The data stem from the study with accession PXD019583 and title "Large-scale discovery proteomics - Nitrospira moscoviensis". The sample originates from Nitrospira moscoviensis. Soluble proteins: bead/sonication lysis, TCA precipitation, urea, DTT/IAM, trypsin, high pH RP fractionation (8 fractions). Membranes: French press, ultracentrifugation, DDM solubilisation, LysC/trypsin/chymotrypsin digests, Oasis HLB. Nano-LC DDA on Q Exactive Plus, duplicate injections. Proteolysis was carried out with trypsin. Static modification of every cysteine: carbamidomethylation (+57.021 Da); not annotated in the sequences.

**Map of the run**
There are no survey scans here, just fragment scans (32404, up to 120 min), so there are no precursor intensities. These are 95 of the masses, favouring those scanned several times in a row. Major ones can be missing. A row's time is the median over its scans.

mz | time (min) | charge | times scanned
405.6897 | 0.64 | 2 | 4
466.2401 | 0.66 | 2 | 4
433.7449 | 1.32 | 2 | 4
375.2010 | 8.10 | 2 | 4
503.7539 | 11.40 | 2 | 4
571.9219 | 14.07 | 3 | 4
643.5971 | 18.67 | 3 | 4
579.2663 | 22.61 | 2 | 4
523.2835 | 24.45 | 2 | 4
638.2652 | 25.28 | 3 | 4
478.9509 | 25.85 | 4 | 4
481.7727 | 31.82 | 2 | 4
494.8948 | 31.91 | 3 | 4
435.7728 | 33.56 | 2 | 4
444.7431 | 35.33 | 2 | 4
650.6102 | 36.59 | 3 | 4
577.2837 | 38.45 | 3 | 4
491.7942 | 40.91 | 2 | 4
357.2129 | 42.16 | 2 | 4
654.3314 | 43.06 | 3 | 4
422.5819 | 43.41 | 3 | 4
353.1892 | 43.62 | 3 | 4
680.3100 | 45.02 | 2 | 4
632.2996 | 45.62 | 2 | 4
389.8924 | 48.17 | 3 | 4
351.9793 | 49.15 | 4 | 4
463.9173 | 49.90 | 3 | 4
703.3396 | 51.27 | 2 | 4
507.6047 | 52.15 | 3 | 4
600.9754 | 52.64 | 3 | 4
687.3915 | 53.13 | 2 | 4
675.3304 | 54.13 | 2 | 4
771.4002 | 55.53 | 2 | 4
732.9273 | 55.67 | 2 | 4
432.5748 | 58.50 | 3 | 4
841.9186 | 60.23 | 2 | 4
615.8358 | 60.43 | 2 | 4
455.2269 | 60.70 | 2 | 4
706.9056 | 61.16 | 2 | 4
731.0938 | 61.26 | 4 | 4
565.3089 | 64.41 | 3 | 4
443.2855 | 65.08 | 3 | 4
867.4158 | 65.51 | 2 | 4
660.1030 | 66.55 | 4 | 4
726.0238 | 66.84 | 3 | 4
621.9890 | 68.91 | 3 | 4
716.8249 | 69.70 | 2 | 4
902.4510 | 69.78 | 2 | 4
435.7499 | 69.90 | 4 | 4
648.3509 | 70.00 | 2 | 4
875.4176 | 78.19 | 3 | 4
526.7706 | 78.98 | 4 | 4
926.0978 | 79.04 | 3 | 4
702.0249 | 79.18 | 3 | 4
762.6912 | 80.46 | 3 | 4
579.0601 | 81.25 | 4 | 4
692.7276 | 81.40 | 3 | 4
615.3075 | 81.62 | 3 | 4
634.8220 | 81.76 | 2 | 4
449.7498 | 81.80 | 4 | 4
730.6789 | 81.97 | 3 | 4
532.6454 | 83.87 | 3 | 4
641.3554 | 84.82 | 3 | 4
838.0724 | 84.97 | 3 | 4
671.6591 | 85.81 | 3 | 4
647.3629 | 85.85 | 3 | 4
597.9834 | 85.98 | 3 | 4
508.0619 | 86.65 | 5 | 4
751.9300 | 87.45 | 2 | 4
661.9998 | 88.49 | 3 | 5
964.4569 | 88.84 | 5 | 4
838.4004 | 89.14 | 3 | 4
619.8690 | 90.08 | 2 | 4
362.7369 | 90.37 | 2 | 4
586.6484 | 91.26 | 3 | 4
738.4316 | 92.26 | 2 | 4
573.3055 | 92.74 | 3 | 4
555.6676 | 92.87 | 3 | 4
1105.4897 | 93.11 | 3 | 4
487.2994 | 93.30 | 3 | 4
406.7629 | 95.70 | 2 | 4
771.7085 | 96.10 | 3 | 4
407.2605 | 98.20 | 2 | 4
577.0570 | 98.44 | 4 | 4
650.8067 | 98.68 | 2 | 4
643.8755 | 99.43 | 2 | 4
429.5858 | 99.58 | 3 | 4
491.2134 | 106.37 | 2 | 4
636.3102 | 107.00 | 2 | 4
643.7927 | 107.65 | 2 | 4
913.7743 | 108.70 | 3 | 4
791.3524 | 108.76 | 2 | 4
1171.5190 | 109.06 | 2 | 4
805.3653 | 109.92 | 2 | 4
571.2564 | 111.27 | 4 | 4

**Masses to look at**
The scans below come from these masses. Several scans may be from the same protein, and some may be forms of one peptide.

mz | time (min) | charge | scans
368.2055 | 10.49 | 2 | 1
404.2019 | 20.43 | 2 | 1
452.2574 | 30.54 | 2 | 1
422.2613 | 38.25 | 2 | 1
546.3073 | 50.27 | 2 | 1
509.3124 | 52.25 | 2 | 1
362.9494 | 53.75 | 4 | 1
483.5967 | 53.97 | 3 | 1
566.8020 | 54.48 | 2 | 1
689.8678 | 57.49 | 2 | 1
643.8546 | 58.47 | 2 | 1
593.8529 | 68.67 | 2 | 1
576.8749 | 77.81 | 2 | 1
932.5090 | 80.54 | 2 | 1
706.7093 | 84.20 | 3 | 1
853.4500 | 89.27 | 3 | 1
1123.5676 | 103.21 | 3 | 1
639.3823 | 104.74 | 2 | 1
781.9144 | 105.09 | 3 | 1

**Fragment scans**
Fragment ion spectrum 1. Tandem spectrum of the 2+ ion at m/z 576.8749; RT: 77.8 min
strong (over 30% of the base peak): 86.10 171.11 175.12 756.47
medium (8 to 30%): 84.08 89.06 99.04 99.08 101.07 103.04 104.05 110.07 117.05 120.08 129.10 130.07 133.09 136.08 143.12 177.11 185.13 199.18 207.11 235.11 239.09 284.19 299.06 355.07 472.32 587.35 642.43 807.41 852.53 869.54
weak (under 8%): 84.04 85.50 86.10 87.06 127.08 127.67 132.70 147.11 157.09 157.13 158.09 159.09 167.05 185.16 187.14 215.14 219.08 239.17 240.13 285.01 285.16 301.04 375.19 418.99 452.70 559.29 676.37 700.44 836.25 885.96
Best hit: VALLNGLAIIR
Posterior probability: 99%
Ions assigned:
- immonium L/I, 86.10
- y7, 756.47
- b2, 171.11
- y1, 175.12
- b3, 284.19
- y8, 869.54
- y4, 472.32
- a2, 143.12
- y8-NH3, 852.53
- y6, 642.43
- immonium N, 87.06
- y1-NH3, 158.09
- int LNG, 285.16

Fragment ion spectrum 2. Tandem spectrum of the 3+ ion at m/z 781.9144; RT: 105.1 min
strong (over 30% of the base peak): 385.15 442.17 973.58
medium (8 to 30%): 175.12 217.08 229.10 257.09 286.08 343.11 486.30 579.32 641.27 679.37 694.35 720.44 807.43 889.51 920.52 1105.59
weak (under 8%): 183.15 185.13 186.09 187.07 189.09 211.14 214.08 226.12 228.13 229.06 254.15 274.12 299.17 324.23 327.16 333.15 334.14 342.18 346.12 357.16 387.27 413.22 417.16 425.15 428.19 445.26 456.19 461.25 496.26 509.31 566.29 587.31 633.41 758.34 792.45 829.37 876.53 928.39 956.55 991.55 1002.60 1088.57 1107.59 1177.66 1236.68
Best hit: none found

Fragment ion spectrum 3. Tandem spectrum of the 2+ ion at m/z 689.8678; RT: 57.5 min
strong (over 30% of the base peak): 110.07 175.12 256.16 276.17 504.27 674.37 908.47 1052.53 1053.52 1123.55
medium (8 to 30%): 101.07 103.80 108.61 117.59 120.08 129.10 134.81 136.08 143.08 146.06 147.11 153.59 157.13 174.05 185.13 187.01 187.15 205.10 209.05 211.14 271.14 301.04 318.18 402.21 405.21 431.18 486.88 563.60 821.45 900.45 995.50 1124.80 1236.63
Best hit: AALAGSSFGLVETR
Posterior probability: 99%
Ions assigned:
- y10, 1052.53
- b3, 256.16
- y1, 175.12
- y11, 1123.55
- y8, 908.47
- y2, 276.17
- y6, 674.37
- y4, 504.27
- immonium F, 120.08
- y9, 995.50
- y7, 821.45
- b2, 143.08
- int FG, 205.10
- int AL, 185.13
- int FGL, 318.18
- int AL-CO, 157.13
- y3, 405.21

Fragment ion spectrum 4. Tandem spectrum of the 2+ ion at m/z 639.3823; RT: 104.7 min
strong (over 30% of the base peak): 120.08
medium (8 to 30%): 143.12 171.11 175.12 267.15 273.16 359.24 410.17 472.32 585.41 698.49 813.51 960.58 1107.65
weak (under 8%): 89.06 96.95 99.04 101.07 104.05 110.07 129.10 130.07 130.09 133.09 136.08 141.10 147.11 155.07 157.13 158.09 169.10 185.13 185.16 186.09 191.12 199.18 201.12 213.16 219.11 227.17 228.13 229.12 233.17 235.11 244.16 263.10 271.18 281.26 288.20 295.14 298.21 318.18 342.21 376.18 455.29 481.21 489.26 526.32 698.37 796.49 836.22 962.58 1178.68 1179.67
Best hit: VAFFDLLLALR
Posterior probability: 99%
Ions assigned:
- immonium F, 120.08
- y7, 813.51
- a2, 143.12
- b2, 171.11
- y6, 698.49
- y8, 960.58
- y1, 175.12
- int FF-CO, 267.15
- y4, 472.32
- y5, 585.41
- y9, 1107.65
- int FFD, 410.17
- y3, 359.24
- int AF-CO, 191.12
- b3, 318.18
- y10, 1178.68
- int AF, 219.11
- y2, 288.20
- int FF, 295.14
- int DL-CO, 201.12
- y1-NH3, 158.09
- int FDL, 376.18
- y2-NH3, 271.18
- int LLA, 298.21
- int LA, 185.13
- int LA-CO, 157.13
- int LL, 227.17
- int FD, 263.10
- int DL, 229.12
- int AFFD, 481.21
- int LL-CO, 199.18
- int FD-CO, 235.11
- y7-NH3, 796.49

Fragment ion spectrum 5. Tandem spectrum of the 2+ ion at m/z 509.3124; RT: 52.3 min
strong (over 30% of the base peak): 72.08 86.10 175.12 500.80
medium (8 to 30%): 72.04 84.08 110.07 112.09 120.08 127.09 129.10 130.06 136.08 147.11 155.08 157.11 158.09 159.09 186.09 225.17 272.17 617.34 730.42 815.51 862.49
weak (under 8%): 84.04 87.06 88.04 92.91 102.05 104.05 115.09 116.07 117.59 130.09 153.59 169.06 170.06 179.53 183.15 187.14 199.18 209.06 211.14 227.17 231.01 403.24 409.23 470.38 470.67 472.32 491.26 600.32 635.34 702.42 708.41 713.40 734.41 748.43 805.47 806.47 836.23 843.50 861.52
Best hit: RLFEALLR
Posterior probability: 99%
Ions assigned:
- immonium L/I, 86.10
- y1, 175.12
- prec-NH3++, 500.80
- immonium F, 120.08
- b6, 730.42
- y1-NH3, 158.09
- immonium R-NH3, 112.09
- y1-H2O, 157.11
- a7, 815.51
- b5, 617.34
- immonium E, 102.05
- y6, 748.43
- a6, 702.42
- y7, 861.52
- b7, 843.50
- y4, 472.32
- immonium E-H2O, 84.04
- b5-NH3, 600.32
- b6-NH3, 713.40

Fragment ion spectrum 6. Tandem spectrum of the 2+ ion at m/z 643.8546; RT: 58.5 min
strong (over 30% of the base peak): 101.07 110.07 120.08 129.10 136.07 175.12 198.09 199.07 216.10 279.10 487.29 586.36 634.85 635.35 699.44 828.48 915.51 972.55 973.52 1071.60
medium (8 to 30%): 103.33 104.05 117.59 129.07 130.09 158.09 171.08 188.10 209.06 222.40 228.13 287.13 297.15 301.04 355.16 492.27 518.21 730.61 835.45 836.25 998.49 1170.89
Best hit: QSVGSELVQAIR
Posterior probability: 99%
Ions assigned:
- b2, 216.10
- y1, 175.12
- y9, 972.55
- y6, 699.44
- y5, 586.36
- b2-H2O, 198.09
- b2-NH3, 199.07
- prec-NH3++, 635.35
- y4, 487.29
- a1, 101.07
- y7, 828.48
- prec-H2O++, 634.85
- y8, 915.51
- y10, 1071.60
- b4-NH3, 355.16
- int VQ, 228.13
- y1-NH3, 158.09
- a2, 188.10
- b3-H2O, 297.15

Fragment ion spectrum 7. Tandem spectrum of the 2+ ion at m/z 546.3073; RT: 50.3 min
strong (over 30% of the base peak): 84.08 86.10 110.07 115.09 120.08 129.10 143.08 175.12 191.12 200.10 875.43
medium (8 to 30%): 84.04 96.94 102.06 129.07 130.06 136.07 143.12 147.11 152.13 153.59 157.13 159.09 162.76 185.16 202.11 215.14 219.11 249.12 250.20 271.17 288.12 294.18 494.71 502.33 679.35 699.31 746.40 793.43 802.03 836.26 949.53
Best hit: AAGVSEALVFK
Posterior probability: 99%
Ions assigned:
- immonium L/I, 86.10
- y1-H2O, 129.10
- immonium F, 120.08
- a2, 115.09
- b3, 200.10
- b2, 143.08
- immonium K-NH3, 84.08
- y2, 294.18
- int SEA, 288.12
- y7, 793.43
- immonium E, 102.06
- y1, 147.11
- immonium E-H2O, 84.04
- y9, 949.53

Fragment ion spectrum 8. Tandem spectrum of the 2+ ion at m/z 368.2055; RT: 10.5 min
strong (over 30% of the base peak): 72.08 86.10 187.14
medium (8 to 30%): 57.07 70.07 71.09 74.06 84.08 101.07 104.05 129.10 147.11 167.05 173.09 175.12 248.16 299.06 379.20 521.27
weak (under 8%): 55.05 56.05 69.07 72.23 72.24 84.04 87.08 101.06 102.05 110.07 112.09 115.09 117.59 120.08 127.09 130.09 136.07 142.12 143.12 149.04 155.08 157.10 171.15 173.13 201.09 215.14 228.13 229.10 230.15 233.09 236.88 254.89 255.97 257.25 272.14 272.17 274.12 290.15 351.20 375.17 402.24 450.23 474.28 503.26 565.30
Best hit: TIAAMTK
Posterior probability: 99%
Ions assigned:
- a2, 187.14
- immonium L/I, 86.10
- y2, 248.16
- y5, 521.27
- immonium K-NH3, 84.08
- y1-H2O, 129.10
- a1, 74.06
- immonium M, 104.05
- y1, 147.11
- y3, 379.20
- y1-NH3, 130.09
- b2, 215.14
- y2-H2O, 230.15
- int AAMT, 375.17
- y4, 450.23
- int AAM, 274.12
- y5-H2O, 503.26
- int MT, 233.09

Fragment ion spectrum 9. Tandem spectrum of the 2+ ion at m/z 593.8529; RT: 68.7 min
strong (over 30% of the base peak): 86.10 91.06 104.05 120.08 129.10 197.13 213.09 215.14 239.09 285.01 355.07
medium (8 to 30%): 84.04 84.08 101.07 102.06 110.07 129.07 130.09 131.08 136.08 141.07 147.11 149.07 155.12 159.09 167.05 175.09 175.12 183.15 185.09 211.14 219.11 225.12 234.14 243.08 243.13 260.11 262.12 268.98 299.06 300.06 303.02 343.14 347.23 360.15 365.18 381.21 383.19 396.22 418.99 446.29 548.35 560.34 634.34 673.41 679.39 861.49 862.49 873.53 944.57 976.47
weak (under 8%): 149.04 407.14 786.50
Best hit: EIASILNVSIK
Posterior probability: 99%
Ions assigned:
- a2, 215.14
- immonium L/I, 86.10
- y1-H2O, 129.10
- y1, 147.11
- b2, 243.13
- immonium K-NH3, 84.08
- y6, 673.41
- y3, 347.23
- immonium E-H2O, 84.04
- a1, 102.06
- y5, 560.34
- y9, 944.57
- b2-H2O, 225.12
- y1-NH3, 130.09
- y4, 446.29
- y8, 873.53
- b4-H2O, 383.19
- y7, 786.50

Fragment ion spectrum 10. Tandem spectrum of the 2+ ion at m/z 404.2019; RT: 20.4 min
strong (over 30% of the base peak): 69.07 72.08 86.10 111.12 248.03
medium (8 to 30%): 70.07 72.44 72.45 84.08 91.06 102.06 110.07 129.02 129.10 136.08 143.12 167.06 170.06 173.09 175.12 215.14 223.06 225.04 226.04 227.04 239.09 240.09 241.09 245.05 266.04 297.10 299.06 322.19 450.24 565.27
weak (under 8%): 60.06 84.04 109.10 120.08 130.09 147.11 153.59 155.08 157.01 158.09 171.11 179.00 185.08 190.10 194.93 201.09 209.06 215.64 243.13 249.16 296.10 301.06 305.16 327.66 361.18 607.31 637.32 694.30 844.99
Best hit: IEDGAFR
Posterior probability: 99%
Ions assigned:
- immonium L/I, 86.10
- y1, 175.12
- a2, 215.14
- immonium E, 102.06
- y5, 565.27
- y4, 450.24
- y2, 322.19
- immonium F, 120.08
- immonium E-H2O, 84.04
- y1-NH3, 158.09
- y2-NH3, 305.16
- b2, 243.13

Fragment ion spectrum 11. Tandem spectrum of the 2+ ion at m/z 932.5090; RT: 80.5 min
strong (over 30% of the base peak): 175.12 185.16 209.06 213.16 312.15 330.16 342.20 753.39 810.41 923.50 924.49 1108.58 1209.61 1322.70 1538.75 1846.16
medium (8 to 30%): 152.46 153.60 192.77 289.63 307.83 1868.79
Best hit: VILDTLTGGALGSTYQVR
Posterior probability: 99%
Ions assigned:
- y12, 1209.61
- y7, 810.41
- a2, 185.16
- b2, 213.16
- y11, 1108.58
- y1, 175.12
- y8, 923.50
- y13, 1322.70
- y15, 1538.75
- y6, 753.39
- int ILD, 342.20

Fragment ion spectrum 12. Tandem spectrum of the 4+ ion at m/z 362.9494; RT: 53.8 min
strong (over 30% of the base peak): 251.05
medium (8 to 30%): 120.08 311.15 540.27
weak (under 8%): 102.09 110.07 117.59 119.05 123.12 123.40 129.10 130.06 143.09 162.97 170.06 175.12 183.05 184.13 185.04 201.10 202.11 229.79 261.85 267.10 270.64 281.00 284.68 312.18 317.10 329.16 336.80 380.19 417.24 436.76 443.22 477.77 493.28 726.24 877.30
Best hit: LLHEIFGVPMHR
Posterior probability: 90%
Ions assigned:
- y4, 540.27
- immonium F, 120.08
- y1, 175.12
- y4++, 270.64
- immonium H, 110.07
- y2, 312.18
- y3, 443.22
- int LHE, 380.19

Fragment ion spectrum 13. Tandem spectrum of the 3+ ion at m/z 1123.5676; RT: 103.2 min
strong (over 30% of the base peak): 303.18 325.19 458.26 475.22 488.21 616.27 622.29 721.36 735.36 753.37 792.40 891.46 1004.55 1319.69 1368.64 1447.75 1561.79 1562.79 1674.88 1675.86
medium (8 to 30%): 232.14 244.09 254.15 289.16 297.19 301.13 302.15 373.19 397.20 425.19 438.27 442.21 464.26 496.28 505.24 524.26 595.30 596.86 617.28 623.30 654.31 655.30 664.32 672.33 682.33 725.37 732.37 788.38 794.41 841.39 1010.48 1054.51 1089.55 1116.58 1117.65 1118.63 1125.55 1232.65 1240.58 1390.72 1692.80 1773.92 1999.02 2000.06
Best hit: MVGHVASAPGFADQPQVLNGASDLLVAVFGDAGR via the M+2 peak
Posterior probability: 95%
Ions assigned:
- y8, 792.40
- y3, 303.18
- y9, 891.46
- b8, 753.37
- y6, 622.29
- y16 iso1, 1562.79
- b14, 1368.64
- y15, 1447.75
- y13, 1319.69
- y16, 1561.79
- b8-H2O, 735.36
- int PQV, 325.19
- y10, 1004.55
- y17, 1674.88
- int PGFAD, 488.21
- y7, 721.36
- y5, 475.22
- int PGFADQ, 616.27
- b6, 595.30
- b5, 524.26
- y11, 1117.65
- y14, 1390.72
- b11, 1054.51
- y12, 1232.65
- b7-H2O, 664.32
- b4, 425.19
- int PQVL, 438.27
- b7, 682.33
- b13, 1240.58
- b12, 1125.55
- int APGF, 373.19
- a4, 397.20
- b17, 1692.80
- y18, 1773.92
- int PGF, 302.15
- y2, 232.14
- b16-H2O++, 788.38
- int DQ, 244.09

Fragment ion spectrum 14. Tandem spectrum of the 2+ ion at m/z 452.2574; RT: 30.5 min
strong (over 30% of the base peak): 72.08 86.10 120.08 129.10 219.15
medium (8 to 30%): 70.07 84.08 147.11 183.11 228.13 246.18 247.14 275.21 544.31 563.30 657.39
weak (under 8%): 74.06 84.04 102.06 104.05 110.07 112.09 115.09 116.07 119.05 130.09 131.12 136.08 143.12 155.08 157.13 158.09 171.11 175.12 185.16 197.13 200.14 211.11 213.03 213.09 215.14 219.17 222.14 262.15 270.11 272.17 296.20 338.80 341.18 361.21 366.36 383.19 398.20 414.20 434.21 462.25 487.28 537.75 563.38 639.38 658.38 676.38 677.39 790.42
Best hit: LNLTTDVK
Posterior probability: 99%
Ions assigned:
- immonium L/I, 86.10
- y1-H2O, 129.10
- immonium V, 72.08
- b2, 228.13
- y2, 246.18
- y1, 147.11
- immonium K-NH3, 84.08
- y5, 563.30
- y1-NH3, 130.09
- y6, 676.38
- a2, 200.14
- y6-H2O, 658.38
- b2-NH3, 211.11
- immonium T, 74.06
- y4, 462.25
- y7, 790.42
- y3, 361.21

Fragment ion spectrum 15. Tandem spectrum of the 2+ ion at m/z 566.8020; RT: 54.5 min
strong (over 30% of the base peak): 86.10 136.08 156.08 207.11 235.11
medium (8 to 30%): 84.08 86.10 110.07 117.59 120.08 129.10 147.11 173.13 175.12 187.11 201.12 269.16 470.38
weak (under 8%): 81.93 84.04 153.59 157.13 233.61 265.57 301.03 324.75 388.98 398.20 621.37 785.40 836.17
Best hit: YAISAGLTSIH
Posterior probability: 55%
Ions assigned:
- immonium L/I, 86.10
- immonium Y, 136.08
- b2, 235.11
- a2, 207.11
- y1, 156.08
- immonium H, 110.07
- int IS, 201.12
- y2, 269.16
- int IS-CO, 173.13
- y8, 785.40

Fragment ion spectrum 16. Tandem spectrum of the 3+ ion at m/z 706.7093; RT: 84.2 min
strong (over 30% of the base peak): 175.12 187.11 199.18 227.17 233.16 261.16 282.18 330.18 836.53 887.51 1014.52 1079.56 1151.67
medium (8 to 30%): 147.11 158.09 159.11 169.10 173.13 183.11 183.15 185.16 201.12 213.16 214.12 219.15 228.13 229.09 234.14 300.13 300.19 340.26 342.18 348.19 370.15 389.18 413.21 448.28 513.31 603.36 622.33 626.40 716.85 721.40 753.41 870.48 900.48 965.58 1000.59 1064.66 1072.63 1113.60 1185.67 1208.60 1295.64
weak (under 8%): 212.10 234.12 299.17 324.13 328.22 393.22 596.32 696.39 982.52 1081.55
Best hit: IIILTMHSEPNFVTQAFR via the M+1 peak
Posterior probability: 99%
Ions assigned:
- a2, 199.18
- b2, 227.17
- y1, 175.12
- y9, 1079.56
- int FVT-H2O, 330.18
- y5, 622.33
- y11, 1295.64
- y6, 721.40
- int FVT, 348.19
- int TMH, 370.15
- y1-NH3, 158.09
- y10, 1208.60
- b3, 340.26
- y12++, 716.85
- int ILT, 328.22
- y3, 393.22

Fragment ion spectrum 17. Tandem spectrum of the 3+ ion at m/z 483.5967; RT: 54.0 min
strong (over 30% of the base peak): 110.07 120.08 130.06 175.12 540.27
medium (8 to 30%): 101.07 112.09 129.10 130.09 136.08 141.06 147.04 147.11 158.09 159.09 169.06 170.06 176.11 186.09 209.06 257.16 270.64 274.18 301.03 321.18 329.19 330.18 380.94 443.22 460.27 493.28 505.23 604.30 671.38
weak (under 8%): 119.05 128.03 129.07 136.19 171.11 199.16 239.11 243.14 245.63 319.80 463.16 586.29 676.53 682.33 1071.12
Same neutral mass as scan 12, at another charge and at about the same time. The peaks in common include that scan's y1, y3, y4 and y4++.
Best hit: LLHEIFGVPMHR
Posterior probability: 90%
Ions assigned:
- y1, 175.12
- immonium F, 120.08
- immonium H, 110.07
- y4, 540.27
- immonium R-NH3, 112.09
- y4++, 270.64
- y3, 443.22
- b4, 493.28
- y1-NH3, 158.09

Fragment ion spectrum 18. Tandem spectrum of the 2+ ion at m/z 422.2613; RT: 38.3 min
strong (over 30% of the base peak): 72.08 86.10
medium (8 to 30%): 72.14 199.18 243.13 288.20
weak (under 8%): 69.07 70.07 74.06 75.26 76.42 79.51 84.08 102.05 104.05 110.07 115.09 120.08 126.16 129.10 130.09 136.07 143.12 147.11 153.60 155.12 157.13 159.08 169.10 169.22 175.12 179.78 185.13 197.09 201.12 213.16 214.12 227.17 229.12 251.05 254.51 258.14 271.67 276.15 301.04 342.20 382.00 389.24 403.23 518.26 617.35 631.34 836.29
Best hit: LIEVLEK
Posterior probability: 75%
Ions assigned:
- immonium L/I, 86.10
- immonium V, 72.08
- a2, 199.18
- int IE, 243.13
- y5, 617.35
- y1, 147.11
- y3, 389.24
- y2-H2O, 258.14
- immonium K-NH3, 84.08
- y1-H2O, 129.10
- y2, 276.15
- int EV, 229.12
- int IEV, 342.20
- b2, 227.17
- y1-NH3, 130.09
- immonium E, 102.05
- int EV-CO, 201.12
- int VL, 213.16

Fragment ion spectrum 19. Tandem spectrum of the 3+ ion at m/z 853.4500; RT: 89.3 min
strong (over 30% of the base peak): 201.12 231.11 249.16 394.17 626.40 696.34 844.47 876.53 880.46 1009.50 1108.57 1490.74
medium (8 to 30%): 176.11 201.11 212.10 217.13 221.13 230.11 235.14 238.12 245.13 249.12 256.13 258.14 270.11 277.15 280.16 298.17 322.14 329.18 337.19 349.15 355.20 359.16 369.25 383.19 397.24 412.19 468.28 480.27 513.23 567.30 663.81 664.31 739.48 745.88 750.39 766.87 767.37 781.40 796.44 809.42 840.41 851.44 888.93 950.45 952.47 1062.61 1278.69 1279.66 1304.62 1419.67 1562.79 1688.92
Best hit: TVAPSLVASAVAPDGIVEAIESPAHR via the M+1 peak
Posterior probability: 90%
Ions assigned:
- b2, 201.12
- y6, 696.34
- y14, 1490.74
- y9, 1009.50
- y10, 1108.57
- y8, 880.46
- y7, 809.42
- y5, 567.30
- int VAPS, 355.20
- y4, 480.27
- int ASA, 230.11
- int PDG, 270.11
- int VASA, 329.18
- y14++, 745.88
- int PSLV, 397.24
- int PSLVA, 468.28
- int PSL, 298.17
- y15++, 781.40
- y12, 1278.69
- int ASA-H2O, 212.10
- int VAS, 258.14
- int PSL-H2O, 280.16
- int VAPD, 383.19
- int APS, 256.13
- int APS-H2O, 238.12

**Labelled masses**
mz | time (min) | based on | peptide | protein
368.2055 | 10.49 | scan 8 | TIAAMTK | leuA
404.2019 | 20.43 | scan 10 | IEDGAFR | Putative Transcriptional regulator acrR (A0A0K2G8V6)
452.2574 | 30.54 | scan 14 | LNLTTDVK | Putative Heavy metal efflux system, outer membrane lipoprotein (A0A0K2GEK0)
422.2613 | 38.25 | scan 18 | LIEVLEK (uncertain) | Putative Heavy metal efflux system, outer membrane lipoprotein (A0A0K2GEK0), if the peptide is right
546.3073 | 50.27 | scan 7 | AAGVSEALVFK | Putative Transcriptional regulator acrR (A0A0K2G8V6)
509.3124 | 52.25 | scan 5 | RLFEALLR | gamma-glutamyl-gamma-aminobutyrate hydrolase (A0A0K2G6R9)
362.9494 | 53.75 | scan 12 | LLHEIFGVPMHR | Putative Transcriptional regulator acrR (A0A0K2G8V6)
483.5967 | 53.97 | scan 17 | LLHEIFGVPMHR | Putative Transcriptional regulator acrR (A0A0K2G8V6)
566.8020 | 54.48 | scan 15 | YAISAGLTSIH (uncertain) | Response regulator, LuxR family (A0A0K2GDC7), if the peptide is right
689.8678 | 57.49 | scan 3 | AALAGSSFGLVETR | Putative Heavy metal efflux system, outer membrane lipoprotein (A0A0K2GEK0)
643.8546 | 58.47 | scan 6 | QSVGSELVQAIR | Response regulator, LuxR family (A0A0K2GDC7)
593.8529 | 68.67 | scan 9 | EIASILNVSIK | Response regulator, LuxR family (A0A0K2GDC7)
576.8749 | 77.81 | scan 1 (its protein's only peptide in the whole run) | VALLNGLAIIR | Endoribonuclease L-PSP/chorismate mutase-like domain-containing protein (A0A0K2GD66) (rests on one peptide)
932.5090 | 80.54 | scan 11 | VILDTLTGGALGSTYQVR | Putative Heavy metal efflux system, outer membrane lipoprotein (A0A0K2GEK0)
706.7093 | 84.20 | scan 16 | IIILTMHSEPNFVTQAFR via the M+1 peak | Response regulator, LuxR family (A0A0K2GDC7)
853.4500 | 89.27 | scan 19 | TVAPSLVASAVAPDGIVEAIESPAHR via the M+1 peak | gamma-glutamyl-gamma-aminobutyrate hydrolase (A0A0K2G6R9)
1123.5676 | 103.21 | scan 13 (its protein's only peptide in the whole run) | MVGHVASAPGFADQPQVLNGASDLLVAVFGDAGR via the M+2 peak | Endoribonuclease L-PSP/chorismate mutase-like domain-containing protein (A0A0K2GD66) (rests on one peptide)
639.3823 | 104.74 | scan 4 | VAFFDLLLALR | Putative Heavy metal efflux system, outer membrane lipoprotein (A0A0K2GEK0)
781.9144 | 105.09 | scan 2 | no label | -

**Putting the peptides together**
- Scans 1 and 13: 2 peptides of Endoribonuclease L-PSP/chorismate mutase-like domain-containing protein (NITMOv2_2482, A0A0K2GD66). These scans cover residues 68-78 and 93-126 of its 153 residues.
- Scans 3, 4, 11 and 14: 4 peptides of Putative Heavy metal efflux system, outer membrane lipoprotein (NITMOv2_2614, A0A0K2GEK0). These scans cover residues 126-158 and 217-234 of its 425 residues. Scan 18 may belong here too.
- Scans 5 and 19: 2 peptides of gamma-glutamyl-gamma-aminobutyrate hydrolase (NITMOv2_0185, A0A0K2G6R9). These scans cover residues 186-211 and 232-239 of its 246 residues.
- Scans 6, 9 and 16: 3 peptides of Response regulator, LuxR family (NITMOv2_2538, A0A0K2GDC7). These scans cover residues 79-96, 106-117 and 173-183 of its 217 residues. Scan 15 may belong here too.
- Scans 7, 10, 12 and 17: 3 peptides of Putative Transcriptional regulator acrR (NITMOv2_0596, A0A0K2G8V6). These scans cover residues 43-53, 146-152 and 172-183 of its 219 residues.